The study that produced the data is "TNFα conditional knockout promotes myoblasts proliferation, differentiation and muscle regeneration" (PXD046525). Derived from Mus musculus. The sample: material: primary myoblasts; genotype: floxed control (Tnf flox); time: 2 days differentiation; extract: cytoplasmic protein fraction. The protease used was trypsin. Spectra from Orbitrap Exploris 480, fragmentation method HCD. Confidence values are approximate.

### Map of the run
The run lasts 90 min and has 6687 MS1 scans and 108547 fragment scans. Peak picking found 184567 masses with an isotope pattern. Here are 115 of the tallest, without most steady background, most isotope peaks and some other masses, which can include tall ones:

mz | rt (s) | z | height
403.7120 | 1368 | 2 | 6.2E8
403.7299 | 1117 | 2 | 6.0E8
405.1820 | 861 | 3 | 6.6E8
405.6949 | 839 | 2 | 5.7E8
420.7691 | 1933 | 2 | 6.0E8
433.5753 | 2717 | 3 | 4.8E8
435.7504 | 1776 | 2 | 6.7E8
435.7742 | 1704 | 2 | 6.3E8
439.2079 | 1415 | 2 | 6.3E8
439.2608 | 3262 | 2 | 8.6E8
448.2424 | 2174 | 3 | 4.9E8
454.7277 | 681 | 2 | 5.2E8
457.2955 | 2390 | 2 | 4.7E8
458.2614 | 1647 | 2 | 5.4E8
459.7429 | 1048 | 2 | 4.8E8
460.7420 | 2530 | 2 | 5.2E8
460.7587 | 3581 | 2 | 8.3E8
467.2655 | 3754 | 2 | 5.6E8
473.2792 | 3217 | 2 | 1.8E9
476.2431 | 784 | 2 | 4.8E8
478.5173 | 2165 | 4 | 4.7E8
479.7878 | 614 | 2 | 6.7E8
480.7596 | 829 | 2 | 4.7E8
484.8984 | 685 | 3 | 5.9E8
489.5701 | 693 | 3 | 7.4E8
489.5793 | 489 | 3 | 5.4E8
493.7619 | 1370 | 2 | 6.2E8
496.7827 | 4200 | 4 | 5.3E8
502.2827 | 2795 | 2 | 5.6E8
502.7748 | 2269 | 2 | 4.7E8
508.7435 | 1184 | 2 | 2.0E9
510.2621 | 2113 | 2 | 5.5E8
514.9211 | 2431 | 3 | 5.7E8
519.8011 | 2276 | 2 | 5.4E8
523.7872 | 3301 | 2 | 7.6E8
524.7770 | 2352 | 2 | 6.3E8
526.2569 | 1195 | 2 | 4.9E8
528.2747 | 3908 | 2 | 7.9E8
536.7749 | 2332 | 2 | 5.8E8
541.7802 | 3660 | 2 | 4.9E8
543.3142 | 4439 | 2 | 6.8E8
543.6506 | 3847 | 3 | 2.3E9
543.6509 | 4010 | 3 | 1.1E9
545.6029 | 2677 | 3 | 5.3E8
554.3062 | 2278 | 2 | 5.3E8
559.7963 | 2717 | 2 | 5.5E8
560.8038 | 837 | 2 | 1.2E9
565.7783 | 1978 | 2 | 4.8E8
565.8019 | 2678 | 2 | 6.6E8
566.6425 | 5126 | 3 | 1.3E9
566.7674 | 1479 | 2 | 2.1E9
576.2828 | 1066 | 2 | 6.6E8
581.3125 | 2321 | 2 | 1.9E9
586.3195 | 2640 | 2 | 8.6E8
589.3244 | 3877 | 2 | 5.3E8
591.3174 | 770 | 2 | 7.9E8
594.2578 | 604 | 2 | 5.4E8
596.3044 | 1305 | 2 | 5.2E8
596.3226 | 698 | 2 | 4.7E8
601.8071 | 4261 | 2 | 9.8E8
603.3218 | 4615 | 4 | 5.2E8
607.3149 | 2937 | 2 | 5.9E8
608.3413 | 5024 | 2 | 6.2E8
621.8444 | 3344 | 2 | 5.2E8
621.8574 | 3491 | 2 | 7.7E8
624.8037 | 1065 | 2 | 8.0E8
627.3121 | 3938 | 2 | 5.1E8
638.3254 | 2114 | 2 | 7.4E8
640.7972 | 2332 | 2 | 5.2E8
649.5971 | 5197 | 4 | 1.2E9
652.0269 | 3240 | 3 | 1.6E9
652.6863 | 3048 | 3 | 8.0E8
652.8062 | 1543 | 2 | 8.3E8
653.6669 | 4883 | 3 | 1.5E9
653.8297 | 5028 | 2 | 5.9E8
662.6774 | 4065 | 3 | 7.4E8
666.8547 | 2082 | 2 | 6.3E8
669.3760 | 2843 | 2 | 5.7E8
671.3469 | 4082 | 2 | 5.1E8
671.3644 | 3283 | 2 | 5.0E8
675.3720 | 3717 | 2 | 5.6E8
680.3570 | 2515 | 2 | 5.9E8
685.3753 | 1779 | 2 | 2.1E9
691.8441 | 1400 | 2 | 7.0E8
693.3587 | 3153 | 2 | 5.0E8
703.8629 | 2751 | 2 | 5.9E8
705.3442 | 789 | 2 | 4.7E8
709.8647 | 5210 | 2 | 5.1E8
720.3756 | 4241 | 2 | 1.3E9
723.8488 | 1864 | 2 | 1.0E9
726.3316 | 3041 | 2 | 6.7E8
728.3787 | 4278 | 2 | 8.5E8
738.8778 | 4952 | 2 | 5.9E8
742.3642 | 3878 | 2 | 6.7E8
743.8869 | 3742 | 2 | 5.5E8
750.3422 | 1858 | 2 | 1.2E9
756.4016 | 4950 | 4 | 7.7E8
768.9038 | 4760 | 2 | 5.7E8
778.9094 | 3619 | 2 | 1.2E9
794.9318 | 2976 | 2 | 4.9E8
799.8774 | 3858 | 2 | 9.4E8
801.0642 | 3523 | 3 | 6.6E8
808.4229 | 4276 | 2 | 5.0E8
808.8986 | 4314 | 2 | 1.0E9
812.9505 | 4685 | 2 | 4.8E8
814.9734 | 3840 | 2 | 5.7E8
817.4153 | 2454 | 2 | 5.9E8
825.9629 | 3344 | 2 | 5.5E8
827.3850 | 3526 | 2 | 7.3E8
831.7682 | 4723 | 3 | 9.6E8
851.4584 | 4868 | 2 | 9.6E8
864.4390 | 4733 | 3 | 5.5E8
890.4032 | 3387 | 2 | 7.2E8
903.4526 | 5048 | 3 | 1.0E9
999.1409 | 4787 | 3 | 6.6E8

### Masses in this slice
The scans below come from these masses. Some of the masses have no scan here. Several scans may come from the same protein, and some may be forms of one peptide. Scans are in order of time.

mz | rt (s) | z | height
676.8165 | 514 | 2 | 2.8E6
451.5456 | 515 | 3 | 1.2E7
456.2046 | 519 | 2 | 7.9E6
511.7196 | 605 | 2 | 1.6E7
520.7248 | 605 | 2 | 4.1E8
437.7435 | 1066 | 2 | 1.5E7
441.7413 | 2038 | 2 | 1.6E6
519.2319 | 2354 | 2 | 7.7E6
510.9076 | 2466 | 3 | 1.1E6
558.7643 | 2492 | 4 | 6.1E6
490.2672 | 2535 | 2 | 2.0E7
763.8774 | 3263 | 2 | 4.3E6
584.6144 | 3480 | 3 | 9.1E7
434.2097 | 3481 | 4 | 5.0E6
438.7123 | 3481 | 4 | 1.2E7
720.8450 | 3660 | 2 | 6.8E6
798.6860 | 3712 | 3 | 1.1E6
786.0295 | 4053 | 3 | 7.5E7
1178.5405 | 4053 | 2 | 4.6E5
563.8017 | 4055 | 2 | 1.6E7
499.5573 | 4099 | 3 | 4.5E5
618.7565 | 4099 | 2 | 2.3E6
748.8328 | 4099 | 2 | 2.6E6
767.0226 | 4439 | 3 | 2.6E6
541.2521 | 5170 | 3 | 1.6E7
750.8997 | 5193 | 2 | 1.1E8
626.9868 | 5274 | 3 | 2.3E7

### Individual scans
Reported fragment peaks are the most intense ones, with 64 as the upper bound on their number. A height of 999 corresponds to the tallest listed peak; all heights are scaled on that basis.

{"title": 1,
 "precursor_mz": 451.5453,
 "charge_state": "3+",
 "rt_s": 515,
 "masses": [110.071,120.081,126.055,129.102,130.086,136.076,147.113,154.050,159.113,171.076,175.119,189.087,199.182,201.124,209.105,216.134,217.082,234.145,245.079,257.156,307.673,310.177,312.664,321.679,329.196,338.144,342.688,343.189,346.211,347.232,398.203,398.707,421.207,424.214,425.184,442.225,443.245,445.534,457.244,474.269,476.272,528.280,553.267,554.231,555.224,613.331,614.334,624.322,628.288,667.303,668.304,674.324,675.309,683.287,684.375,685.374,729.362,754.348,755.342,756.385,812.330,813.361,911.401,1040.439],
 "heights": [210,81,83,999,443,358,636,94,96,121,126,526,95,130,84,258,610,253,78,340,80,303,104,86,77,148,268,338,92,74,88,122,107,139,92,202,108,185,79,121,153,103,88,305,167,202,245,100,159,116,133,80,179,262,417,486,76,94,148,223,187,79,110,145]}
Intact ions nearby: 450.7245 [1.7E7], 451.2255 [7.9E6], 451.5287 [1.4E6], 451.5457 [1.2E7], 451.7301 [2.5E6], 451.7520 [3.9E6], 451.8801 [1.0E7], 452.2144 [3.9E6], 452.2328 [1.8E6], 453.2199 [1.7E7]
Match: PSKEVEEDEYK (near certain, 99%)
Protein: Endoplasmin (Hsp90b1, P08113)
Fragment ions: 147.113 = y(1)+ | 310.177 = y(2)+ | 683.287 = y(5)+ | 812.330 = y(6)+ | 911.401 = y(7)+ | 1040.439 = y(8)+ | 628.288 = y(10)++ | 442.225 = b(4)+ | 129.102 = y(1)-H2O+ | 130.086 = y(1)-NH3+ | 421.207 = y(3)-H2O+ | 424.214 = b(4)-H2O+ | 136.076 = imm. Y

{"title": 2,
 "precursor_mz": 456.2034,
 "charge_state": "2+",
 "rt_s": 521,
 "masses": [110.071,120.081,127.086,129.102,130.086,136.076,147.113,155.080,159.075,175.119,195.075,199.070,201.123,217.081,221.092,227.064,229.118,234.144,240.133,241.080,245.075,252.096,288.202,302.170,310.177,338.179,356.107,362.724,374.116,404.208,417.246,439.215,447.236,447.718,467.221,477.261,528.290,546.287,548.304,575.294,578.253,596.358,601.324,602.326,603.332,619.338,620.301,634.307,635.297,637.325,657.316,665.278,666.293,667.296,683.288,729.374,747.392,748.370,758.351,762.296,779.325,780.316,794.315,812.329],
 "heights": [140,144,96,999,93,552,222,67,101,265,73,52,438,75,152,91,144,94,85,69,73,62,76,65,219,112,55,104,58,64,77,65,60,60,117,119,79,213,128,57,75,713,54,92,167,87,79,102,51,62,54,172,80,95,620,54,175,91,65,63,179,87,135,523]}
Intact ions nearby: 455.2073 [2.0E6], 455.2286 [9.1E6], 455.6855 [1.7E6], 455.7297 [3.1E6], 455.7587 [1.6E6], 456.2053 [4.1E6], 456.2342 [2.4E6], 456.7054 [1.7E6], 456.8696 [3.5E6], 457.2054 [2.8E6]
Against scan 1, this peptide measures about 441.22 Da lighter. Recurring here: scan 1's y(1)+, y(2)+, y(5)+ and y(6)+.
Match: VEEDEYK (near certain, 98%)
Protein: Endoplasmin (Hsp90b1, P08113)
Fragment ions: 147.113 = y(1)+ | 310.177 = y(2)+ | 439.215 = y(3)+ | 683.288 = y(5)+ | 812.329 = y(6)+ | 229.118 = b(2)+ | 129.102 = y(1)-H2O+ | 130.086 = y(1)-NH3+ | 665.278 = y(5)-H2O+ | 794.315 = y(6)-H2O+ | 201.123 = a(2)+ | 356.107 = EED-H2O internal | 374.116 = EED internal | 136.076 = imm. Y

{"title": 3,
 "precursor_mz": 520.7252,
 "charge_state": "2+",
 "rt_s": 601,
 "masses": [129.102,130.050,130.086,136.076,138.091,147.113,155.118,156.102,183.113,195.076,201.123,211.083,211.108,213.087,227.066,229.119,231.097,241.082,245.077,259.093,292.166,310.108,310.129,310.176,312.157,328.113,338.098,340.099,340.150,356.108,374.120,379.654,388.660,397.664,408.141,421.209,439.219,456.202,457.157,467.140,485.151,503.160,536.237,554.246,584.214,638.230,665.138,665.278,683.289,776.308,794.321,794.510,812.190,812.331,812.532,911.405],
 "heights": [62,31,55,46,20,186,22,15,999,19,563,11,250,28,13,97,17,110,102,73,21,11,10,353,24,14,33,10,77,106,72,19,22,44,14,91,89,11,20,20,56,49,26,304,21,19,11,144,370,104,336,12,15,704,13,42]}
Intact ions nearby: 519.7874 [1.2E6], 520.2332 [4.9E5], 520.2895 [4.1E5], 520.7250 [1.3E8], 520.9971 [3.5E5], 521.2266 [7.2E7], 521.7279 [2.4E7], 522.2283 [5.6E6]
Relative to scan 2, this peptide measures about 129.04 Da heavier. The peaks in common include scan 2's y(1)+, y(2)+, y(3)+, y(5)+ and y(6)+.
Match: EVEEDEYK (near certain, 99%)
Protein: Endoplasmin (Hsp90b1, P08113)
Fragment ions: 147.113 = y(1)+ | 310.176 = y(2)+ | 439.219 = y(3)+ | 554.246 = y(4)+ | 683.289 = y(5)+ | 812.331 = y(6)+ | 911.405 = y(7)+ | 456.202 = y(7)++ | 229.119 = b(2)+ | 129.102 = y(1)-H2O+ | 130.086 = y(1)-NH3+ | 292.166 = y(2)-H2O+ | 421.209 = y(3)-H2O+ | 536.237 = y(4)-H2O+ | 665.278 = y(5)-H2O+ | 794.321 = y(6)-H2O+ | 397.664 = y(6)-H2O++ | 211.108 = b(2)-H2O+ | 340.150 = b(3)-H2O+ | 201.123 = a(2)+ | 227.066 = ED-H2O internal | 231.097 = EE-CO internal | 241.082 = EE-H2O internal | 245.077 = ED internal | 259.093 = EE internal | 356.108 = EED-H2O internal | 374.120 = EED internal | 408.141 = DEY internal | 503.160 = EEDE internal | 136.076 = imm. Y

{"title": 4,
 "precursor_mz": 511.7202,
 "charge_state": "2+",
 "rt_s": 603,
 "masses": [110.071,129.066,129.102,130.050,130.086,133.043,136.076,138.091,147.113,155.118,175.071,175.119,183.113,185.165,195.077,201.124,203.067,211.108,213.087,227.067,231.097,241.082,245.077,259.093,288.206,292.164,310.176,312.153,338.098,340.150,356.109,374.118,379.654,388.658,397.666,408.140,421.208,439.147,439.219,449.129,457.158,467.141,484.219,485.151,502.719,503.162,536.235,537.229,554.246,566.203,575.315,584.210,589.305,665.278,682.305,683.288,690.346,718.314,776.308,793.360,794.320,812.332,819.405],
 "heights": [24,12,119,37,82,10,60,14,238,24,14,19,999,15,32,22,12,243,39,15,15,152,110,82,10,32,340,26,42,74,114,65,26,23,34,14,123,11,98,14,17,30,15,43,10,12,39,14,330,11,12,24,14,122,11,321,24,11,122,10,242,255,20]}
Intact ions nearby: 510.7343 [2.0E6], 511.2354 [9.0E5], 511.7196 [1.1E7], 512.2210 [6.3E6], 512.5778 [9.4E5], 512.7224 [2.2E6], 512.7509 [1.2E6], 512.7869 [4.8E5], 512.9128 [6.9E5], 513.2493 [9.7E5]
Relative to scan 3, the neutral mass is about 18.01 Da lighter. Recurring here: that scan's y(1)+, y(2)+, y(3)+, y(4)+ and y(5)+. Shifted by that mass: scan 3's y(6)+ to 794.320.
Match: EVE(-h2o)EDEYK (toss-up, 55%); or E(-h2o)VEEDEYK (long shot, 15%); or EVEE(-h2o)DEYK (long shot, 15%)
Positional isomers that this scan does not fully resolve.
Protein: Endoplasmin (Hsp90b1, P08113)
Fragment ions under the best match: 147.113 = y(1)+ | 310.176 = y(2)+ | 439.219 = y(3)+ | 554.246 = y(4)+ | 683.288 = y(5)+ | 794.320 = y(6)+ | 397.666 = y(6)++ | 340.150 = b(3)+ | 129.102 = y(1)-H2O+ | 130.086 = y(1)-NH3+ | 292.164 = y(2)-H2O+ | 421.208 = y(3)-H2O+ | 536.235 = y(4)-H2O+ | 665.278 = y(5)-H2O+ | 776.308 = y(6)-H2O+ | 388.658 = y(6)-H2O++ | 211.108 = b(2)-H2O+ | 201.124 = a(2)+ | 312.153 = a(3)+ | 502.719 = prec-H2O++ | 213.087 = E(-h2o)E-CO internal | 227.067 = ED-H2O internal | 241.082 = E(-h2o)E internal | 245.077 = ED internal | 338.098 = E(-h2o)ED-H2O internal | 356.109 = E(-h2o)ED internal | 374.118 = EDE internal | 408.140 = DEY internal | 485.151 = E(-h2o)EDE internal | 136.076 = imm. Y

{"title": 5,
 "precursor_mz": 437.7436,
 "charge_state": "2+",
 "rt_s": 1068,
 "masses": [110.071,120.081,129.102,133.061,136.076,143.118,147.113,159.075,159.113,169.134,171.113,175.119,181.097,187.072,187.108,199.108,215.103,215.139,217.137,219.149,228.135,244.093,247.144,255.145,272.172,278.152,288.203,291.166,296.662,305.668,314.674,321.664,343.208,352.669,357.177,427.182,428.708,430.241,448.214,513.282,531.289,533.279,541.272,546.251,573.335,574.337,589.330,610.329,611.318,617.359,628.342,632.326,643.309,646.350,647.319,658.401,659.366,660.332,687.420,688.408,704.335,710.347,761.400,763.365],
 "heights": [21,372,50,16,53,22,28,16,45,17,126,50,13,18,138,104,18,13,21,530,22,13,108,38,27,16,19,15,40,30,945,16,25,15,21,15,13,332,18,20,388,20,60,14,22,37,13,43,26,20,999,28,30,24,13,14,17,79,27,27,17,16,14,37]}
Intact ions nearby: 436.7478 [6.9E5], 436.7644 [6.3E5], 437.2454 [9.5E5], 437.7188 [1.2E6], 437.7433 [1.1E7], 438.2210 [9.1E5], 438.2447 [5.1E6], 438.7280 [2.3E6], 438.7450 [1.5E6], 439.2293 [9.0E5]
Match: FVPTSAPR (near certain, 99%)
Protein: Endoplasmin (Hsp90b1, P08113)
Fragment ions: 175.119 = y(1)+ | 272.172 = y(2)+ | 343.208 = y(3)+ | 430.241 = y(4)+ | 531.289 = y(5)+ | 628.342 = y(6)+ | 314.674 = y(6)++ | 247.144 = b(2)+ | 255.145 = y(2)-NH3+ | 513.282 = y(5)-H2O+ | 610.329 = y(6)-H2O+ | 611.318 = y(6)-NH3+ | 305.668 = y(6)-H2O++ | 219.149 = a(2)+ | 159.075 = SA internal | 171.113 = PT-CO internal | 181.097 = PT-H2O internal | 199.108 = PT internal | 357.177 = PTSA internal | 120.081 = imm. F

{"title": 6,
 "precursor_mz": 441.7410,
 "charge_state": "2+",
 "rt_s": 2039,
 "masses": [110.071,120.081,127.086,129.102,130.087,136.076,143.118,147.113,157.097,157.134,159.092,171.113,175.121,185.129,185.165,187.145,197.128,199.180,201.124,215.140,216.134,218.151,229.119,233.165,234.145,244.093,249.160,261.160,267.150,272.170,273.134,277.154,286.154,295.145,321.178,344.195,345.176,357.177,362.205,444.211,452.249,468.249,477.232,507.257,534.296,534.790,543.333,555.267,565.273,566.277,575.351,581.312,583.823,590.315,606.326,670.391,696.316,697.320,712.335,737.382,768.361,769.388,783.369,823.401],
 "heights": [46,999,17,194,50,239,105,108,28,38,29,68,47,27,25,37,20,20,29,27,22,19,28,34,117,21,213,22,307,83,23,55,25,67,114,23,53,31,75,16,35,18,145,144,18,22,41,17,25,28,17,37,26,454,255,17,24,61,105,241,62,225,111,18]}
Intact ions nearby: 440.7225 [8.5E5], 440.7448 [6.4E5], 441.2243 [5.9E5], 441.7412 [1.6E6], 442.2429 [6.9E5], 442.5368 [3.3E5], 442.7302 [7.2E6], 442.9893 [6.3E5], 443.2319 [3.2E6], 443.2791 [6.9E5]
Match: IYVWSSK (near certain, 99%)
Protein: Endoplasmin (Hsp90b1, P08113)
Fragment ions: 147.113 = y(1)+ | 234.145 = y(2)+ | 321.178 = y(3)+ | 507.257 = y(4)+ | 606.326 = y(5)+ | 769.388 = y(6)+ | 277.154 = b(2)+ | 129.102 = y(1)-H2O+ | 130.087 = y(1)-NH3+ | 216.134 = y(2)-H2O+ | 249.160 = a(2)+ | 136.076 = imm. Y | 159.092 = imm. W

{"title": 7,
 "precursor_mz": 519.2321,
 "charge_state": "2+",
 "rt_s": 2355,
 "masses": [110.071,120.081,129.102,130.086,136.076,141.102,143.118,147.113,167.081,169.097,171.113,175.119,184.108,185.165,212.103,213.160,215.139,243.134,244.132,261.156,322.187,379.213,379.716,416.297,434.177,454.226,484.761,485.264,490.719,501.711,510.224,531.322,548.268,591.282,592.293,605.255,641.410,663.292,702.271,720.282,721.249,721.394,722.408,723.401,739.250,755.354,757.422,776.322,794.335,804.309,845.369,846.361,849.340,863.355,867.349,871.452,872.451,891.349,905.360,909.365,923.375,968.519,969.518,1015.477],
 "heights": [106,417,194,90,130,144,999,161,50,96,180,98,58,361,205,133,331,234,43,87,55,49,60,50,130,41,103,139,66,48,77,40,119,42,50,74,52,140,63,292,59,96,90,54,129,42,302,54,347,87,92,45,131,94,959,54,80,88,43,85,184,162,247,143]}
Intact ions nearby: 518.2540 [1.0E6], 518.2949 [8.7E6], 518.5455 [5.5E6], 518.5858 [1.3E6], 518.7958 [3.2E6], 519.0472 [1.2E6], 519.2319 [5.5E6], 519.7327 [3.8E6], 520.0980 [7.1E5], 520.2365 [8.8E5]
Match: GLFDEYGSK with a sodium ion in place of a proton (+21.982 Da); the site is not settled (very likely, 90%)
Protein: Endoplasmin (Hsp90b1, P08113)
Fragment ions: 147.113 = y(1)+ | 454.226 = y(4)+ | 720.282 = y(6)+ | 867.349 = y(7)+ | 434.177 = y(7)++ | 490.719 = y(8)++ | 171.113 = b(2)+ | 804.309 = b(7)+ | 891.349 = b(8)+ | 129.102 = y(1)-H2O+ | 130.086 = y(1)-NH3+ | 702.271 = y(6)-H2O+ | 849.340 = y(7)-H2O+ | 143.118 = a(2)+ | 776.322 = a(7)+ | 863.355 = a(8)+ | 510.224 = prec-H2O++ | 120.081 = imm. F | 136.076 = imm. Y

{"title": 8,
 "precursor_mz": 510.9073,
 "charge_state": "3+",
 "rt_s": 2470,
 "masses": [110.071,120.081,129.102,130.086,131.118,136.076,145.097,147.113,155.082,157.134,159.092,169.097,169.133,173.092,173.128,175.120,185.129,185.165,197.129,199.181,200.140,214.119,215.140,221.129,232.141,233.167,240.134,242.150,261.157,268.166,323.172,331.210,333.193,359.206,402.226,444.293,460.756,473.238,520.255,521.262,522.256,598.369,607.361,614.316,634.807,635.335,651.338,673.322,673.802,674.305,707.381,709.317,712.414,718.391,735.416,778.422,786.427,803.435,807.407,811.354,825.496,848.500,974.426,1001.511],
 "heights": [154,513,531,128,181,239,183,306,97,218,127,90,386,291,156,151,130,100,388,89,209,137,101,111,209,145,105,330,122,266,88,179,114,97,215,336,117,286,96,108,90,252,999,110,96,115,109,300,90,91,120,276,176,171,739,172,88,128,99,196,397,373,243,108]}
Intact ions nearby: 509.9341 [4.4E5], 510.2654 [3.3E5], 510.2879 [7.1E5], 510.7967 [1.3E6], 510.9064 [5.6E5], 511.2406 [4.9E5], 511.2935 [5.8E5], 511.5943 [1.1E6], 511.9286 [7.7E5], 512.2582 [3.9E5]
Match: IADEKYN(deam)DTFWK (likely, 75%)
Protein: Endoplasmin (Hsp90b1, P08113), if the peptide is right
Fragment ions: 147.113 = y(1)+ | 333.193 = y(2)+ | 974.426 = y(7)+ | 673.802 = y(10)++ | 709.317 = y(11)++ | 185.129 = b(2)+ | 129.102 = y(1)-H2O+ | 130.086 = y(1)-NH3+ | 157.134 = a(2)+ | 120.081 = imm. F | 136.076 = imm. Y | 159.092 = imm. W | 674.305 = y(10)++ isotope

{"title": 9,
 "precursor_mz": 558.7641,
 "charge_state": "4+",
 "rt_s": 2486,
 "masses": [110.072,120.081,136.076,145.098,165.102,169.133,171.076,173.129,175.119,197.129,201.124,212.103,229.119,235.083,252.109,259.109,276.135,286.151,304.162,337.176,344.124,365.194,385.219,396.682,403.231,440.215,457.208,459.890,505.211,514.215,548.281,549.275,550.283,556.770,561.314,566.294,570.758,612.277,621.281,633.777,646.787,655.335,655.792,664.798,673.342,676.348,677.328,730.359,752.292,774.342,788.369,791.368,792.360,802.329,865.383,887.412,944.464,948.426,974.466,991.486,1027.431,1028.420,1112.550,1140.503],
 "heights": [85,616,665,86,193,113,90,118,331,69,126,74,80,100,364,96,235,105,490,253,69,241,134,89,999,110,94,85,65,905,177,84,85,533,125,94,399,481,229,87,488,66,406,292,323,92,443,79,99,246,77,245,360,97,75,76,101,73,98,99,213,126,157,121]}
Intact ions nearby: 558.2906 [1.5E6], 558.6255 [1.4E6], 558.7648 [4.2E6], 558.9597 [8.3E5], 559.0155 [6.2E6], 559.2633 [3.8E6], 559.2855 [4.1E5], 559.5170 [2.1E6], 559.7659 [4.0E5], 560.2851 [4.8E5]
Match: FQSSHHSTDITSLD(-h2o)QYVER (likely, 80%); or FQSSHHSTDITSLDQYVE(-h2o)R (long shot, 5%)
Positional isomers that this scan does not fully resolve.
Protein: Endoplasmin (Hsp90b1, P08113)
Fragment ions under the best match: 175.119 = y(1)+ | 304.162 = y(2)+ | 403.231 = y(3)+ | 566.294 = y(4)+ | 791.368 = y(6)+ | 991.486 = y(8)+ | 276.135 = b(2)+ | 1027.431 = b(9)+ | 514.215 = b(9)++ | 1140.503 = b(10)+ | 570.758 = b(10)++ | 621.281 = b(11)++ | 664.798 = b(12)++ | 286.151 = y(2)-H2O+ | 385.219 = y(3)-H2O+ | 548.281 = y(4)-H2O+ | 676.348 = y(5)-H2O+ | 677.328 = y(5)-NH3+ | 774.342 = y(6)-NH3+ | 974.466 = y(8)-NH3+ | 259.109 = b(2)-NH3+ | 505.211 = b(9)-H2O++ | 612.277 = b(11)-H2O++ | 655.792 = b(12)-H2O++ | 173.129 = SL-CO internal | 201.124 = SL internal | 229.119 = DI internal | 110.072 = imm. H | 120.081 = imm. F | 136.076 = imm. Y

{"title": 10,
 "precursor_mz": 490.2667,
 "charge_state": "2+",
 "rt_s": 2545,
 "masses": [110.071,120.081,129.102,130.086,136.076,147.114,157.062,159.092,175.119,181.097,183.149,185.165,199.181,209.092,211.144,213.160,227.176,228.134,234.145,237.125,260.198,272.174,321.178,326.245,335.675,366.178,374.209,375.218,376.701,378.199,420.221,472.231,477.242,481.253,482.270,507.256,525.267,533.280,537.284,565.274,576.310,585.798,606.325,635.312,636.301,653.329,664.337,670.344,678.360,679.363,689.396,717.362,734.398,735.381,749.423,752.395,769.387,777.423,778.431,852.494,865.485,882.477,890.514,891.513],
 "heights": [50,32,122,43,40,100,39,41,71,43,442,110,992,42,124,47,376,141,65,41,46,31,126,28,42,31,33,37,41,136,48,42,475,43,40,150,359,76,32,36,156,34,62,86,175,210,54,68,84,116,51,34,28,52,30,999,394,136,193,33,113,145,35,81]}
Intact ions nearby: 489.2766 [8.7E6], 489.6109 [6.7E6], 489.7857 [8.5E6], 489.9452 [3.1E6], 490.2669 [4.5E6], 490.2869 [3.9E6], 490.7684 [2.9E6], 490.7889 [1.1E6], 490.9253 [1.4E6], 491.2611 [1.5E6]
Against scan 6, this peptide measures about 97.05 Da heavier. The peaks in common include scan 6's y(1)+, y(2)+, y(3)+, y(4)+, y(5)+ and y(6)+. Shifted by that mass: that scan's b(2)+ to 374.209 (b(3)+ here).
Match: PIYVWSSK (near certain, 99%)
Protein: Endoplasmin (Hsp90b1, P08113)
Fragment ions: 147.114 = y(1)+ | 234.145 = y(2)+ | 321.178 = y(3)+ | 507.256 = y(4)+ | 606.325 = y(5)+ | 769.387 = y(6)+ | 882.477 = y(7)+ | 211.144 = b(2)+ | 374.209 = b(3)+ | 129.102 = y(1)-H2O+ | 130.086 = y(1)-NH3+ | 183.149 = a(2)+ | 481.253 = prec-H2O++ | 136.076 = imm. Y | 159.092 = imm. W

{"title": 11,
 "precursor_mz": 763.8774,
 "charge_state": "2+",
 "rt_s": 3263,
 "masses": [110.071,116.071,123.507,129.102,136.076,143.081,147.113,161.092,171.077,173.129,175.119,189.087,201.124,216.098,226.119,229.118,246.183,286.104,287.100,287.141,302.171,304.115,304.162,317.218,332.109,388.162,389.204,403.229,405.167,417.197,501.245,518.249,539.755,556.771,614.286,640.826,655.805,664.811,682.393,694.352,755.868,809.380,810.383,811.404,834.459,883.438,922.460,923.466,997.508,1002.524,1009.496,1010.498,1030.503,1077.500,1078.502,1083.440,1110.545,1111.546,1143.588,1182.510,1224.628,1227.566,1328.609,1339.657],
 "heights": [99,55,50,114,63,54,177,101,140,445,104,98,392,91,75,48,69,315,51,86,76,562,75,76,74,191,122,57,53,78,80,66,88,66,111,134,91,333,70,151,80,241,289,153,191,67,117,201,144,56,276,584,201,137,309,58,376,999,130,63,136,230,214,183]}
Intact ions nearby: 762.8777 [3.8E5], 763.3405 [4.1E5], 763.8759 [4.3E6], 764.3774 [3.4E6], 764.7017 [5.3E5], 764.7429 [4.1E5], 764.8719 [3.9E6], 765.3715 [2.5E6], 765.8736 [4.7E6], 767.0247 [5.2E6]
Match: STDITSLDQYVER (very likely, 90%)
Protein: Endoplasmin (Hsp90b1, P08113)
Fragment ions: 175.119 = y(1)+ | 304.162 = y(2)+ | 403.229 = y(3)+ | 694.352 = y(5)+ | 809.380 = y(6)+ | 922.460 = y(7)+ | 1009.496 = y(8)+ | 1110.545 = y(9)+ | 189.087 = b(2)+ | 304.115 = b(3)+ | 417.197 = b(4)+ | 518.249 = b(5)+ | 171.077 = b(2)-H2O+ | 286.104 = b(3)-H2O+ | 161.092 = a(2)+ | 389.204 = a(4)+ | 302.171 = ITS internal | 136.076 = imm. Y

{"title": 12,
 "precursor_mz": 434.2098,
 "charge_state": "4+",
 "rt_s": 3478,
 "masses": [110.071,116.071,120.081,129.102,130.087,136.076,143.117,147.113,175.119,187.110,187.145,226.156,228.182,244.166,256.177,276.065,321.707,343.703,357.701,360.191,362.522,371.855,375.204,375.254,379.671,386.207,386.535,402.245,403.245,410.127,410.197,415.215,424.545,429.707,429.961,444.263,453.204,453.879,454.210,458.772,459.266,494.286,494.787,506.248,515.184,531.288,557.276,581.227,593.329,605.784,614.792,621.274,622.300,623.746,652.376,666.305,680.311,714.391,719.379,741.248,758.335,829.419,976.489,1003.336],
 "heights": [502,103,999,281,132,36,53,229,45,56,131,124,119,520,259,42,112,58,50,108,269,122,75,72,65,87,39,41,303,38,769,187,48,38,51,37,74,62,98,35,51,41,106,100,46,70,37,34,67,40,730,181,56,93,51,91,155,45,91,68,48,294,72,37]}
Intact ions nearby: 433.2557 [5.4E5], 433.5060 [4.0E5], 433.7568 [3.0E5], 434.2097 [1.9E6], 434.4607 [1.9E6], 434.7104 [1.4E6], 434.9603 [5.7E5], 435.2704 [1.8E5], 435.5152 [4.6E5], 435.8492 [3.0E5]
Match: RVFIT(-h2o)DDFHDMMPK (toss-up, 60%); or RVFITD(-h2o)DFHDMMPK (long shot, 25%)
Positional isomers that this scan does not fully resolve.
Protein: Endoplasmin (Hsp90b1, P08113)
Fragment ions under the best match: 147.113 = y(1)+ | 244.166 = y(2)+ | 375.204 = y(3)+ | 506.248 = y(4)+ | 621.274 = y(5)+ | 758.335 = y(6)+ | 379.671 = y(6)++ | 453.204 = y(7)++ | 256.177 = b(2)+ | 403.245 = b(3)+ | 714.391 = b(6)+ | 357.701 = b(6)++ | 829.419 = b(7)+ | 415.215 = b(7)++ | 976.489 = b(8)+ | 557.276 = b(9)++ | 371.855 = b(9)+++ | 614.792 = b(10)++ | 410.197 = b(10)+++ | 680.311 = b(11)++ | 453.879 = b(11)+++ | 129.102 = y(1)-H2O+ | 130.087 = y(1)-NH3+ | 226.156 = y(2)-H2O+ | 120.081 = b(2)-NH3++ | 605.784 = b(10)-H2O++ | 228.182 = a(2)+ | 375.254 = a(3)+ | 429.707 = prec-H2O++++ | 110.071 = imm. H | 429.961 = prec-H2O++++ isotope | 454.210 = b(11)+++ isotope

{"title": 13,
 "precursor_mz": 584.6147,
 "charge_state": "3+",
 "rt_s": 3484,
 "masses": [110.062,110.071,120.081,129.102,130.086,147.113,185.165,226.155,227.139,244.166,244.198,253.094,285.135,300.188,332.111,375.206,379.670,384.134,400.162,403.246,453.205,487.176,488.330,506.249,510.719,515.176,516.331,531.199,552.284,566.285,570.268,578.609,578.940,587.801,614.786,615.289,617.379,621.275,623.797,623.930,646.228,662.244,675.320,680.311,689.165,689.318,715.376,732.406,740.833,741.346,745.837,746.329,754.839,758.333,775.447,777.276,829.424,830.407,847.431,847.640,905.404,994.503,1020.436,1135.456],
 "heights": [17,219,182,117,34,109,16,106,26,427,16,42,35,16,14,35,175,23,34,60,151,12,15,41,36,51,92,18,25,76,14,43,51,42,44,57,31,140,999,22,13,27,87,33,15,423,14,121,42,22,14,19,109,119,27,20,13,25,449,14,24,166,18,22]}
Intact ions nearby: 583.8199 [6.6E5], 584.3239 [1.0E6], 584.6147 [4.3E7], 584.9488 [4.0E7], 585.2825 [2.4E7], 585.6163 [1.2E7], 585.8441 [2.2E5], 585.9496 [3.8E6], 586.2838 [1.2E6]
Match: RVFITDDFHDMMPK (near certain, 99%)
Protein: Endoplasmin (Hsp90b1, P08113)
Fragment ions: 147.113 = y(1)+ | 244.166 = y(2)+ | 375.206 = y(3)+ | 506.249 = y(4)+ | 621.275 = y(5)+ | 758.333 = y(6)+ | 379.670 = y(6)++ | 905.404 = y(7)+ | 453.205 = y(7)++ | 1020.436 = y(8)+ | 510.719 = y(8)++ | 1135.456 = y(9)+ | 403.246 = b(3)+ | 516.331 = b(4)+ | 617.379 = b(5)+ | 732.406 = b(6)+ | 847.431 = b(7)+ | 994.503 = b(8)+ | 566.285 = b(9)++ | 623.797 = b(10)++ | 689.318 = b(11)++ | 754.839 = b(12)++ | 129.102 = y(1)-H2O+ | 130.086 = y(1)-NH3+ | 226.155 = y(2)-H2O+ | 227.139 = y(2)-NH3+ | 120.081 = b(2)-NH3++ | 300.188 = b(5)-H2O++ | 715.376 = b(6)-NH3+ | 829.424 = b(7)-H2O+ | 830.407 = b(7)-NH3+ | 615.289 = b(10)-NH3++ | 680.311 = b(11)-H2O++ | 745.837 = b(12)-H2O++ | 746.329 = b(12)-NH3++ | 578.609 = prec-H2O+++ | 578.940 = prec-NH3+++ | 253.094 = HD internal | 285.135 = FH internal | 332.111 = TDD internal | 384.134 = HDM internal | 400.162 = DFH internal | 515.176 = HDMM internal | 531.199 = FHDM internal | 110.071 = imm. H

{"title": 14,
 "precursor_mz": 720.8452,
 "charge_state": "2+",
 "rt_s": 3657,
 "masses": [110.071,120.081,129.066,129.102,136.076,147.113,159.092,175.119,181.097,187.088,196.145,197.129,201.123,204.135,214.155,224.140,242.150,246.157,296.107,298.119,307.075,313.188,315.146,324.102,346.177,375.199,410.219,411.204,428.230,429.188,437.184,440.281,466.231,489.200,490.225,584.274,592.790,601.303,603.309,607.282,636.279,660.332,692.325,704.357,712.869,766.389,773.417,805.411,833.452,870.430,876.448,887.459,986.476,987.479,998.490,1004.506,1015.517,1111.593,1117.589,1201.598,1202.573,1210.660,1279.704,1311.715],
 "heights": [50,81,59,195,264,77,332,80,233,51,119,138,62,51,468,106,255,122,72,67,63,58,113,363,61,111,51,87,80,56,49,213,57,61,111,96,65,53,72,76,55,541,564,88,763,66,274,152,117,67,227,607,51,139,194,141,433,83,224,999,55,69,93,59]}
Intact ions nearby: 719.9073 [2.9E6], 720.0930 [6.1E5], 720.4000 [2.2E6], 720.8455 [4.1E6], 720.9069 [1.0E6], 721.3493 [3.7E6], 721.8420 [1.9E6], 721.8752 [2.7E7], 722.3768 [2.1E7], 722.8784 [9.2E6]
Match: YC(cam)IQALPEFDGK (near certain, 99%)
Protein: Endoplasmin (Hsp90b1, P08113)
Fragment ions: 147.113 = y(1)+ | 204.135 = y(2)+ | 466.231 = y(4)+ | 692.325 = y(6)+ | 805.411 = y(7)+ | 876.448 = y(8)+ | 1004.506 = y(9)+ | 1117.589 = y(10)+ | 324.102 = b(2)+ | 437.184 = b(3)+ | 636.279 = b(5)+ | 129.102 = y(1)-H2O+ | 987.479 = y(9)-NH3+ | 296.107 = a(2)+ | 313.188 = IQA internal | 489.200 = PEFD internal | 120.081 = imm. F | 136.076 = imm. Y

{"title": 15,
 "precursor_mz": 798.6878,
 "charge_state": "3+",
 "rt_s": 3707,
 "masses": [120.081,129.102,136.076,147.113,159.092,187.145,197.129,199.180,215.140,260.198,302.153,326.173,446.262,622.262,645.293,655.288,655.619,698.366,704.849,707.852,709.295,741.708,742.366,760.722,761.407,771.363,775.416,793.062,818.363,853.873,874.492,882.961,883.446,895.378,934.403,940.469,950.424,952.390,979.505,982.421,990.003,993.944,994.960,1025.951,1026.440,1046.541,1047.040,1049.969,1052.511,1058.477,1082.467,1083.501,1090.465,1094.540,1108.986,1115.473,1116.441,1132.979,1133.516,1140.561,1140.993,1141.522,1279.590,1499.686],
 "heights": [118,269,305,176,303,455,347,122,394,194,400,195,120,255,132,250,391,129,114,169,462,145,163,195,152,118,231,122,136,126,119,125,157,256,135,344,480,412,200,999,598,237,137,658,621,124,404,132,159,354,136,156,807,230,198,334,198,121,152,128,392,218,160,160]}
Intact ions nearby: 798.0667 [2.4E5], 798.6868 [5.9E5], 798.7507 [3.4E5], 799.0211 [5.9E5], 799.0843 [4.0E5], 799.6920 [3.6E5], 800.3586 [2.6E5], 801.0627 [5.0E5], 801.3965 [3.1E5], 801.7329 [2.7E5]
Match: no peptide assigned

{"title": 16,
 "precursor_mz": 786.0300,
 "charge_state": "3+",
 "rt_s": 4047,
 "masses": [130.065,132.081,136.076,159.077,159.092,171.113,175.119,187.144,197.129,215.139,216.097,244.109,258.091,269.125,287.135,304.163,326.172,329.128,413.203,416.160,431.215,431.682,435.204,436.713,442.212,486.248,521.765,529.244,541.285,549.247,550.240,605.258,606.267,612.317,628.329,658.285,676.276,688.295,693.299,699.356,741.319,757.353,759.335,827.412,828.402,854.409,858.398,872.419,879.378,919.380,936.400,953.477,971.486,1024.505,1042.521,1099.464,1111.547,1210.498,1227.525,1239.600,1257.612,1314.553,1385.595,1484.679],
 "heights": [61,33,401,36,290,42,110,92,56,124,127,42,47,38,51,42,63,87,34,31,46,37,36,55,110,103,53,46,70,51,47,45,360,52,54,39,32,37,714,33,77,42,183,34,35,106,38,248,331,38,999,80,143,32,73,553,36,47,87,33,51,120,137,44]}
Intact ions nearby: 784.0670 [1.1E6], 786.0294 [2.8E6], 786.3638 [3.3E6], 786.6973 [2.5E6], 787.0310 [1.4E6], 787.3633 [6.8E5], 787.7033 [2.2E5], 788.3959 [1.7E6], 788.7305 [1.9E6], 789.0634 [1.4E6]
Match: LTESPC(cam)ALVASQYGWSGNMER (near certain, 99%)
Protein: Endoplasmin (Hsp90b1, P08113)
Fragment ions: 175.119 = y(1)+ | 304.163 = y(2)+ | 435.204 = y(3)+ | 549.247 = y(4)+ | 606.267 = y(5)+ | 693.299 = y(6)+ | 879.378 = y(7)+ | 936.400 = y(8)+ | 1099.464 = y(9)+ | 550.240 = y(9)++ | 1227.525 = y(10)+ | 1314.553 = y(11)+ | 1385.595 = y(12)+ | 215.139 = b(2)+ | 431.215 = b(4)+ | 688.295 = b(6)+ | 759.335 = b(7)+ | 872.419 = b(8)+ | 971.486 = b(9)+ | 1042.521 = b(10)+ | 1257.612 = b(12)+ | 287.135 = y(2)-NH3+ | 676.276 = y(6)-NH3+ | 431.682 = y(7)-NH3++ | 919.380 = y(8)-NH3+ | 1210.498 = y(10)-NH3+ | 605.258 = y(10)-H2O++ | 197.129 = b(2)-H2O+ | 326.172 = b(3)-H2O+ | 413.203 = b(4)-H2O+ | 741.319 = b(7)-H2O+ | 854.409 = b(8)-H2O+ | 953.477 = b(9)-H2O+ | 1024.505 = b(10)-H2O+ | 1111.547 = b(11)-H2O+ | 1239.600 = b(12)-H2O+ | 187.144 = a(2)+ | 159.077 = AS internal | 171.113 = VA internal | 216.097 = SQ internal | 244.109 = GW internal | 258.091 = PC(cam) internal | 329.128 = PC(cam)A internal | 416.160 = SPC(cam)A internal | 442.212 = PC(cam)AL internal | 541.285 = PC(cam)ALV internal | 612.317 = PC(cam)ALVA internal | 136.076 = imm. Y | 159.092 = imm. W

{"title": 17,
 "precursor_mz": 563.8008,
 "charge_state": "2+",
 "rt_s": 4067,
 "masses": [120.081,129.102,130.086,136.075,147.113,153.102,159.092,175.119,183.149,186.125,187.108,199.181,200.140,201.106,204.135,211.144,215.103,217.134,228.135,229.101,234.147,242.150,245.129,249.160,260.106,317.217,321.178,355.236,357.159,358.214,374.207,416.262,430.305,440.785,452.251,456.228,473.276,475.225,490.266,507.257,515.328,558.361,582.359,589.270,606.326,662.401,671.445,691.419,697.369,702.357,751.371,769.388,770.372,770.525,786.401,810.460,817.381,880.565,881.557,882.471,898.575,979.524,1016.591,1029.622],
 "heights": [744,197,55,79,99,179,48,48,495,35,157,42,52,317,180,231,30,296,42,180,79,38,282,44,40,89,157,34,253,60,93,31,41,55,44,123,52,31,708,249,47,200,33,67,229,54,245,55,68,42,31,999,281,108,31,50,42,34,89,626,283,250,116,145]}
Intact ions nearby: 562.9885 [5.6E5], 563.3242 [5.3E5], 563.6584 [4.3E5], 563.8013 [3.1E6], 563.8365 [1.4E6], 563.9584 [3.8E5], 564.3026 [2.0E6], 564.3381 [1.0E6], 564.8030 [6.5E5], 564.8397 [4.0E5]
Relative to scan 10, this peptide measures about 147.07 Da heavier. Recurring here: scan 10's y(1)+, y(2)+, y(3)+, y(4)+, y(5)+, y(6)+ and y(7)+. Moved by the same mass: scan 10's b(2)+ to 358.214 (b(3)+ here).
Match: FPIYVWSSK (near certain, 99%)
Protein: Endoplasmin (Hsp90b1, P08113)
Fragment ions: 147.113 = y(1)+ | 234.147 = y(2)+ | 321.178 = y(3)+ | 507.257 = y(4)+ | 606.326 = y(5)+ | 769.388 = y(6)+ | 882.471 = y(7)+ | 979.524 = y(8)+ | 490.266 = y(8)++ | 245.129 = b(2)+ | 358.214 = b(3)+ | 129.102 = y(1)-H2O+ | 130.086 = y(1)-NH3+ | 751.371 = y(6)-H2O+ | 217.134 = a(2)+ | 183.149 = PI-CO internal | 211.144 = PI internal | 374.207 = PIY internal | 473.276 = PIYV internal | 120.081 = imm. F | 136.075 = imm. Y | 159.092 = imm. W

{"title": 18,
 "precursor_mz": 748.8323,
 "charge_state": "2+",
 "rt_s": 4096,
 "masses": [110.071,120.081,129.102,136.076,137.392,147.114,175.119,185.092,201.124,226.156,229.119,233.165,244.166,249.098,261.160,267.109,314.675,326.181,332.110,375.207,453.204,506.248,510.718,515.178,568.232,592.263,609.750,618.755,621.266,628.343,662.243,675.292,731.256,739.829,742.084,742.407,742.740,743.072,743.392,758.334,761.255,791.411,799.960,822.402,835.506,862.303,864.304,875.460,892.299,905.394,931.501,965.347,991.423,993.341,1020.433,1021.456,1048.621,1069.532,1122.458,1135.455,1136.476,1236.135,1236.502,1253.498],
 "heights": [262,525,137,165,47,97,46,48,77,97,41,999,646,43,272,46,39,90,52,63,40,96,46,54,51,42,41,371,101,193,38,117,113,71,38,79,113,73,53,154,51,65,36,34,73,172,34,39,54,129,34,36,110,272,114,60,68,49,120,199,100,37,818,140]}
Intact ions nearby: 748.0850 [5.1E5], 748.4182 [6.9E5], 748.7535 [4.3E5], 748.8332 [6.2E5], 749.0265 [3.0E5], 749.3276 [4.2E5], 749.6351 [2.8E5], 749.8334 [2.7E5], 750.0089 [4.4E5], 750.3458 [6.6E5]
Against scan 13, the neutral mass is about 255.17 Da lighter. Shared peaks include scan 13's y(3)+, y(4)+, y(6)+, y(7)+, y(7)++, y(8)+, y(8)++ and y(9)+. Moved by the same mass: scan 13's b(4)+ to 261.160 (b(2)+ here), b(7)+ to 592.263 (b(5)+ here).
Match: FITDDFHDMMPK (near certain, 99%)
Protein: Endoplasmin (Hsp90b1, P08113)
Fragment ions: 147.114 = y(1)+ | 244.166 = y(2)+ | 375.207 = y(3)+ | 506.248 = y(4)+ | 758.334 = y(6)+ | 905.394 = y(7)+ | 453.204 = y(7)++ | 1020.433 = y(8)+ | 510.718 = y(8)++ | 1135.455 = y(9)+ | 568.232 = y(9)++ | 1236.502 = y(10)+ | 618.755 = y(10)++ | 675.292 = y(11)++ | 261.160 = b(2)+ | 592.263 = b(5)+ | 991.423 = b(8)+ | 1122.458 = b(9)+ | 1253.498 = b(10)+ | 129.102 = y(1)-H2O+ | 226.156 = y(2)-H2O+ | 609.750 = y(10)-H2O++ | 233.165 = a(2)+ | 739.829 = prec-H2O++ | 332.110 = TDD internal | 515.178 = HDMM internal | 110.071 = imm. H | 120.081 = imm. F

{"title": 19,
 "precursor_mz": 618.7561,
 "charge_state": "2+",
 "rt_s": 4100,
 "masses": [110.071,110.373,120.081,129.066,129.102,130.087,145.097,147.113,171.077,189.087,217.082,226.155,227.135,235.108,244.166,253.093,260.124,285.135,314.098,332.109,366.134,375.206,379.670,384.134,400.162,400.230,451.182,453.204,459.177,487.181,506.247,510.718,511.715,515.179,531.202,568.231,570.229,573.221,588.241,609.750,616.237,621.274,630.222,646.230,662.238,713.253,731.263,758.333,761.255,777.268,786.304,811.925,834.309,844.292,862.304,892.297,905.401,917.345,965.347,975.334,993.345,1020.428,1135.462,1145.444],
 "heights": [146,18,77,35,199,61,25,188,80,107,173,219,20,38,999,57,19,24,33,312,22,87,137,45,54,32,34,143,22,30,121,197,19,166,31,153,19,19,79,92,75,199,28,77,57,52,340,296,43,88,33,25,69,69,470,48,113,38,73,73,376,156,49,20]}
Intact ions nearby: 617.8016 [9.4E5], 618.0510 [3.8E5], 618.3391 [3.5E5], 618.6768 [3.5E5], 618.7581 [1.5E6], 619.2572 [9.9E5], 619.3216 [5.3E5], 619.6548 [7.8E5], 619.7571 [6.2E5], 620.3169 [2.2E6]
Relative to scan 18, the neutral mass is about 260.15 Da lighter. The two peak together, so the shorter may have broken off the longer in the ion source. The peaks in common include scan 18's y(4)+, y(6)+, y(7)+, y(7)++, y(8)+, y(8)++, y(9)+ and y(9)++. Moved by the same mass: scan 18's b(5)+ to 332.109 (b(3)+ here), b(8)+ to 731.263 (b(6)+ here), b(9)+ to 862.304 (b(7)+ here), b(10)+ to 993.345 (b(8)+ here).
Match: TDDFHDMMPK (near certain, 99%)
Protein: Endoplasmin (Hsp90b1, P08113)
Fragment ions: 147.113 = y(1)+ | 244.166 = y(2)+ | 375.206 = y(3)+ | 506.247 = y(4)+ | 621.274 = y(5)+ | 758.333 = y(6)+ | 379.670 = y(6)++ | 905.401 = y(7)+ | 453.204 = y(7)++ | 1020.428 = y(8)+ | 510.718 = y(8)++ | 1135.462 = y(9)+ | 568.231 = y(9)++ | 217.082 = b(2)+ | 332.109 = b(3)+ | 616.237 = b(5)+ | 731.263 = b(6)+ | 366.134 = b(6)++ | 862.304 = b(7)+ | 993.345 = b(8)+ | 129.102 = y(1)-H2O+ | 130.087 = y(1)-NH3+ | 226.155 = y(2)-H2O+ | 314.098 = b(3)-H2O+ | 713.253 = b(6)-H2O+ | 844.292 = b(7)-H2O+ | 975.334 = b(8)-H2O+ | 189.087 = a(2)+ | 588.241 = a(5)+ | 834.309 = a(7)+ | 965.347 = a(8)+ | 609.750 = prec-H2O++ | 253.093 = HD internal | 285.135 = FH internal | 384.134 = HDM internal | 400.162 = DFH internal | 531.202 = FHDM internal | 110.071 = imm. H | 120.081 = imm. F

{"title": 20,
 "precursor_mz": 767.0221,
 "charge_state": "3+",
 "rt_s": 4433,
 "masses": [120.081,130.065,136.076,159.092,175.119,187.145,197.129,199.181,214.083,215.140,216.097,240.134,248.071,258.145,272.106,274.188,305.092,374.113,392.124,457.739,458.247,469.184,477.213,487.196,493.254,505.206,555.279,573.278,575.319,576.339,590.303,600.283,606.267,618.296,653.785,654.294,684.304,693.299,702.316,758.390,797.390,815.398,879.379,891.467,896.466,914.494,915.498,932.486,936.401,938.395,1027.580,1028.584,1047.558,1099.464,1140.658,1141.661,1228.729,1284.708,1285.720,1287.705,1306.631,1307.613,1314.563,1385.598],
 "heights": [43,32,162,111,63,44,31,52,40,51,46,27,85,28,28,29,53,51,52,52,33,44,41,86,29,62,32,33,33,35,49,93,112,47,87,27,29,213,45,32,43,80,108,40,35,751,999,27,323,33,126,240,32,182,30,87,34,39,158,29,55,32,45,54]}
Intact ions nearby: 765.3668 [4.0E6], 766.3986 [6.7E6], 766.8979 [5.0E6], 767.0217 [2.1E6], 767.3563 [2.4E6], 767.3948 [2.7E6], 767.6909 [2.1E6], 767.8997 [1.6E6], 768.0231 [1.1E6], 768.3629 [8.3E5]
Against scan 16, the neutral mass is about 57.02 Da lighter. Recurring here: scan 16's y(1)+, y(5)+, y(6)+, y(7)+, y(8)+, y(9)+, y(11)+ and y(12)+. Shifted by that mass: that scan's b(7)+ to 702.316, b(8)+ to 815.398.
Match: LTESPCALVASQYGWSGNMER (near certain, 99%)
Protein: Endoplasmin (Hsp90b1, P08113)
Fragment ions: 175.119 = y(1)+ | 606.267 = y(5)+ | 693.299 = y(6)+ | 879.379 = y(7)+ | 936.401 = y(8)+ | 1099.464 = y(9)+ | 1314.563 = y(11)+ | 1385.598 = y(12)+ | 215.140 = b(2)+ | 702.316 = b(7)+ | 815.398 = b(8)+ | 197.129 = b(2)-H2O+ | 684.304 = b(7)-H2O+ | 797.390 = b(8)-H2O+ | 187.145 = a(2)+ | 240.134 = VAS-H2O internal | 258.145 = VAS internal | 272.106 = PCA internal | 136.076 = imm. Y | 159.092 = imm. W

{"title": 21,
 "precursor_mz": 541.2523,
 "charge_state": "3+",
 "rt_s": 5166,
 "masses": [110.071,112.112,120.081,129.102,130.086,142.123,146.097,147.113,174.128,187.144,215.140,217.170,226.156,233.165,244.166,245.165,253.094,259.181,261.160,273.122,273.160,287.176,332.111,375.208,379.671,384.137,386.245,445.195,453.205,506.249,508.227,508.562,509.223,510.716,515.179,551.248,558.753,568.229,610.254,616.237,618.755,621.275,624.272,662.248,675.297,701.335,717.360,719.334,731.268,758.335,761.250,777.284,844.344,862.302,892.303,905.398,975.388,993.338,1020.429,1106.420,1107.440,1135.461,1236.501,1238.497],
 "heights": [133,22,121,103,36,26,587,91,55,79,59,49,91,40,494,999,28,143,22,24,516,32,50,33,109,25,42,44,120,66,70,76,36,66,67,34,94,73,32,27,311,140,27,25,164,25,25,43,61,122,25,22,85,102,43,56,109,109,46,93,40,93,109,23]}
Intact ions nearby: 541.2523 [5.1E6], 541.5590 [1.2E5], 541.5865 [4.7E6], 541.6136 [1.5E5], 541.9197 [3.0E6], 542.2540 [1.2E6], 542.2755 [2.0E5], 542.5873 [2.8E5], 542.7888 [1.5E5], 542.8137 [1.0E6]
Against scan 18, this peptide measures about 125.09 Da heavier. Recurring here: scan 18's y(7)++, y(8)+, y(8)++, y(9)+, y(9)++, y(10)+, y(10)++ and y(11)++. Moved by the same mass: that scan's b(2)+ to 386.245 (b(3)+ here).
Match: (+26)-VFITDDFHDMMPK (likely, 80%)
Protein: Endoplasmin (Hsp90b1, P08113), if the peptide is right
Fragment ions: 147.113 = y(1)+ | 244.166 = y(2)+ | 375.208 = y(3)+ | 506.249 = y(4)+ | 621.275 = y(5)+ | 758.335 = y(6)+ | 379.671 = y(6)++ | 905.398 = y(7)+ | 453.205 = y(7)++ | 1020.429 = y(8)+ | 510.716 = y(8)++ | 1135.461 = y(9)+ | 568.229 = y(9)++ | 1236.501 = y(10)+ | 618.755 = y(10)++ | 675.297 = y(11)++ | 273.160 = b(2)+ | 386.245 = b(3)+ | 558.753 = b(9)++ | 624.272 = b(10)++ | 129.102 = y(1)-H2O+ | 130.086 = y(1)-NH3+ | 226.156 = y(2)-H2O+ | 245.165 = a(2)+ | 187.144 = IT-CO internal | 215.140 = IT internal | 233.165 = FI-CO internal | 253.094 = HD internal | 261.160 = FI internal | 332.111 = TDD internal | 384.137 = HDM internal | 445.195 = ITDD internal | 110.071 = imm. H | 120.081 = imm. F

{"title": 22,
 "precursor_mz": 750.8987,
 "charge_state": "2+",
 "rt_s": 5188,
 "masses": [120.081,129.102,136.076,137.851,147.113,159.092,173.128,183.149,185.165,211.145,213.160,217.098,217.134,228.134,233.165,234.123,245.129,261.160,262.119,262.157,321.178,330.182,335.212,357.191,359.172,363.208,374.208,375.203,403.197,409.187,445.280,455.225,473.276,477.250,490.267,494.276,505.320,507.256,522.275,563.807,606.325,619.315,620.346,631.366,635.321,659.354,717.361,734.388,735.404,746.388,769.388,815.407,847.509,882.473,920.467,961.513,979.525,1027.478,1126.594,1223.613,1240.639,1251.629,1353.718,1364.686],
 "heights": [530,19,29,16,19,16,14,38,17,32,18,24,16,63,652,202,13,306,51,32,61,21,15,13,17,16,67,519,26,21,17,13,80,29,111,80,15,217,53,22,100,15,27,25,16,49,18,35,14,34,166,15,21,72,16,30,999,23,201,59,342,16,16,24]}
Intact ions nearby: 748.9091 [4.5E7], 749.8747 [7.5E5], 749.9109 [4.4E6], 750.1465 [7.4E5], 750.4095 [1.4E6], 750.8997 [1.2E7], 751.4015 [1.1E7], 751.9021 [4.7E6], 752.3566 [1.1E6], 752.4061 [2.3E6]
Compared with scan 17, the neutral mass is about 374.20 Da heavier. Recurring here: scan 17's y(1)+, y(3)+, y(4)+, y(5)+, y(6)+, y(7)+, y(8)+ and y(8)++.
Match: FINFPIYVWSSK (near certain, 99%)
Protein: Endoplasmin (Hsp90b1, P08113)
Fragment ions: 147.113 = y(1)+ | 321.178 = y(3)+ | 507.256 = y(4)+ | 606.325 = y(5)+ | 769.388 = y(6)+ | 882.473 = y(7)+ | 979.525 = y(8)+ | 490.267 = y(8)++ | 1126.594 = y(9)+ | 563.807 = y(9)++ | 1240.639 = y(10)+ | 1353.718 = y(11)+ | 261.160 = b(2)+ | 375.203 = b(3)+ | 522.275 = b(4)+ | 129.102 = y(1)-H2O+ | 961.513 = y(8)-H2O+ | 1223.613 = y(10)-NH3+ | 357.191 = b(3)-H2O+ | 233.165 = a(2)+ | 494.276 = a(4)+ | 183.149 = PI-CO internal | 211.145 = PI internal | 217.134 = FP-CO internal | 228.134 = IN internal | 234.123 = NF-CO internal | 245.129 = FP internal | 262.119 = NF internal | 359.172 = NFP internal | 374.208 = PIY internal | 473.276 = PIYV internal | 659.354 = PIYVW internal | 746.388 = PIYVWS internal | 120.081 = imm. F | 136.076 = imm. Y | 159.092 = imm. W

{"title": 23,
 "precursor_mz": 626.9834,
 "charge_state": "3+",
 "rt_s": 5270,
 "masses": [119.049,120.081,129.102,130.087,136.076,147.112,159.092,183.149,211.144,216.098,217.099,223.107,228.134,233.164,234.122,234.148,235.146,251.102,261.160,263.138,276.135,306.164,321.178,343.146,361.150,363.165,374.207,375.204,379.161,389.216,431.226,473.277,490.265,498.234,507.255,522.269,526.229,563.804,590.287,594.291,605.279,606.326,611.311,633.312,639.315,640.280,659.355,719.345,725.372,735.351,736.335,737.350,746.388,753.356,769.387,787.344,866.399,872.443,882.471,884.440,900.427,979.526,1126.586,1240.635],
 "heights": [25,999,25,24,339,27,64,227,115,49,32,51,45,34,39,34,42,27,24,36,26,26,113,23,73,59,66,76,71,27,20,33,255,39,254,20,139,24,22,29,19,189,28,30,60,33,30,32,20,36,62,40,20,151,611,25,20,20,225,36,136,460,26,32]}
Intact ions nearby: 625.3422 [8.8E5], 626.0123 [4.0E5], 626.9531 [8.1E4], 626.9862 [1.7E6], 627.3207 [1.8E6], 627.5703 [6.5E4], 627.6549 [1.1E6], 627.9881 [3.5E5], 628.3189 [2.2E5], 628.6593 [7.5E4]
Against scan 22, the neutral mass is about 378.15 Da heavier. Recurring here: that scan's y(5)+, y(6)+, y(7)+, y(8)+, y(8)++, y(9)+, y(9)++ and y(10)+. Shifted by that mass: scan 22's b(2)+ to 639.315 (b(5)+ here), b(3)+ to 753.356 (b(6)+ here), b(4)+ to 900.427 (b(7)+ here).
Match: YSQFINFPIYVWSSK (very likely, 90%)
Protein: Endoplasmin (Hsp90b1, P08113)
Fragment ions: 147.112 = y(1)+ | 234.148 = y(2)+ | 321.178 = y(3)+ | 507.255 = y(4)+ | 606.326 = y(5)+ | 769.387 = y(6)+ | 882.471 = y(7)+ | 979.526 = y(8)+ | 490.265 = y(8)++ | 1126.586 = y(9)+ | 563.804 = y(9)++ | 1240.635 = y(10)+ | 251.102 = b(2)+ | 379.161 = b(3)+ | 526.229 = b(4)+ | 639.315 = b(5)+ | 753.356 = b(6)+ | 900.427 = b(7)+ | 129.102 = y(1)-H2O+ | 130.087 = y(1)-NH3+ | 361.150 = b(3)-H2O+ | 735.351 = b(6)-H2O+ | 736.335 = b(6)-NH3+ | 223.107 = a(2)+ | 498.234 = a(4)+ | 183.149 = PI-CO internal | 211.144 = PI internal | 216.098 = SQ internal | 228.134 = IN internal | 233.164 = FI-CO internal | 235.146 = YV-CO internal | 261.160 = FI internal | 263.138 = YV internal | 276.135 = QF internal | 363.165 = SQF internal | 374.207 = PIY internal | 375.204 = FIN internal | 389.216 = QFI internal | 473.277 = PIYV internal | 522.269 = FINF internal | 659.355 = PIYVW internal | 746.388 = PIYVWS internal | 120.081 = imm. F | 136.076 = imm. Y | 159.092 = imm. W

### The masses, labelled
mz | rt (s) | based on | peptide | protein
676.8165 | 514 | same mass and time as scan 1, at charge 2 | PSKEVEEDEYK | Hsp90b1
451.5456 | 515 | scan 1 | PSKEVEEDEYK | Hsp90b1
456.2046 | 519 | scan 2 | VEEDEYK | Hsp90b1
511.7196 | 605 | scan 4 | EVE(-h2o)EDEYK (site uncertain) | Hsp90b1
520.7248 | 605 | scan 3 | EVEEDEYK | Hsp90b1
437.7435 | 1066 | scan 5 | FVPTSAPR | Hsp90b1
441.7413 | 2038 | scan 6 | IYVWSSK | Hsp90b1
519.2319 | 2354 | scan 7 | GLFDEYGSK with a sodium ion in place of a proton (+21.982 Da); the site is not settled | Hsp90b1
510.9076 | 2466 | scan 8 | IADEKYN(deam)DTFWK (uncertain) | Hsp90b1, if the peptide is right
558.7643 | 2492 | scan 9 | FQSSHHSTDITSLD(-h2o)QYVER (site uncertain) | Hsp90b1
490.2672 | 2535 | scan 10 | PIYVWSSK | Hsp90b1
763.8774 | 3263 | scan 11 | STDITSLDQYVER | Hsp90b1
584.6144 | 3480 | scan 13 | RVFITDDFHDMMPK | Hsp90b1
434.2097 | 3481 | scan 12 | RVFIT(-h2o)DDFHDMMPK (site uncertain) | Hsp90b1
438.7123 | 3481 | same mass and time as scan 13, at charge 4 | RVFITDDFHDMMPK | Hsp90b1
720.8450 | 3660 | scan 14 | YC(cam)IQALPEFDGK | Hsp90b1
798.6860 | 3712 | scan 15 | unknown | -
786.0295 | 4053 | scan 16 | LTESPC(cam)ALVASQYGWSGNMER | Hsp90b1
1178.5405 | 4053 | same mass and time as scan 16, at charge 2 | LTESPC(cam)ALVASQYGWSGNMER | Hsp90b1
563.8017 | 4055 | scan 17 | FPIYVWSSK | Hsp90b1
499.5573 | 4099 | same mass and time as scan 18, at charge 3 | FITDDFHDMMPK | Hsp90b1
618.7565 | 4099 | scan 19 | TDDFHDMMPK | Hsp90b1
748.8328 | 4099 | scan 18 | FITDDFHDMMPK | Hsp90b1
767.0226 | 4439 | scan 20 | LTESPCALVASQYGWSGNMER | Hsp90b1
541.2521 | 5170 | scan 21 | (+26)-VFITDDFHDMMPK (uncertain) | Hsp90b1, if the peptide is right
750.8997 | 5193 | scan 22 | FINFPIYVWSSK | Hsp90b1
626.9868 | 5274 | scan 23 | YSQFINFPIYVWSSK | Hsp90b1

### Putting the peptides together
- Scans 1, 2, 3, 4, 5, 6, 7, 9, 10, 11, 12, 13, 14, 16, 17, 18, 19, 20, 22 and 23: 17 peptides of Endoplasmin (Hsp90b1, P08113). These scans cover residues 271-285, 346-356, 388-404, 415-428, 512-530, 575-586 and 640-660 of its 802 residues. Scans 8 and 21 may belong here too.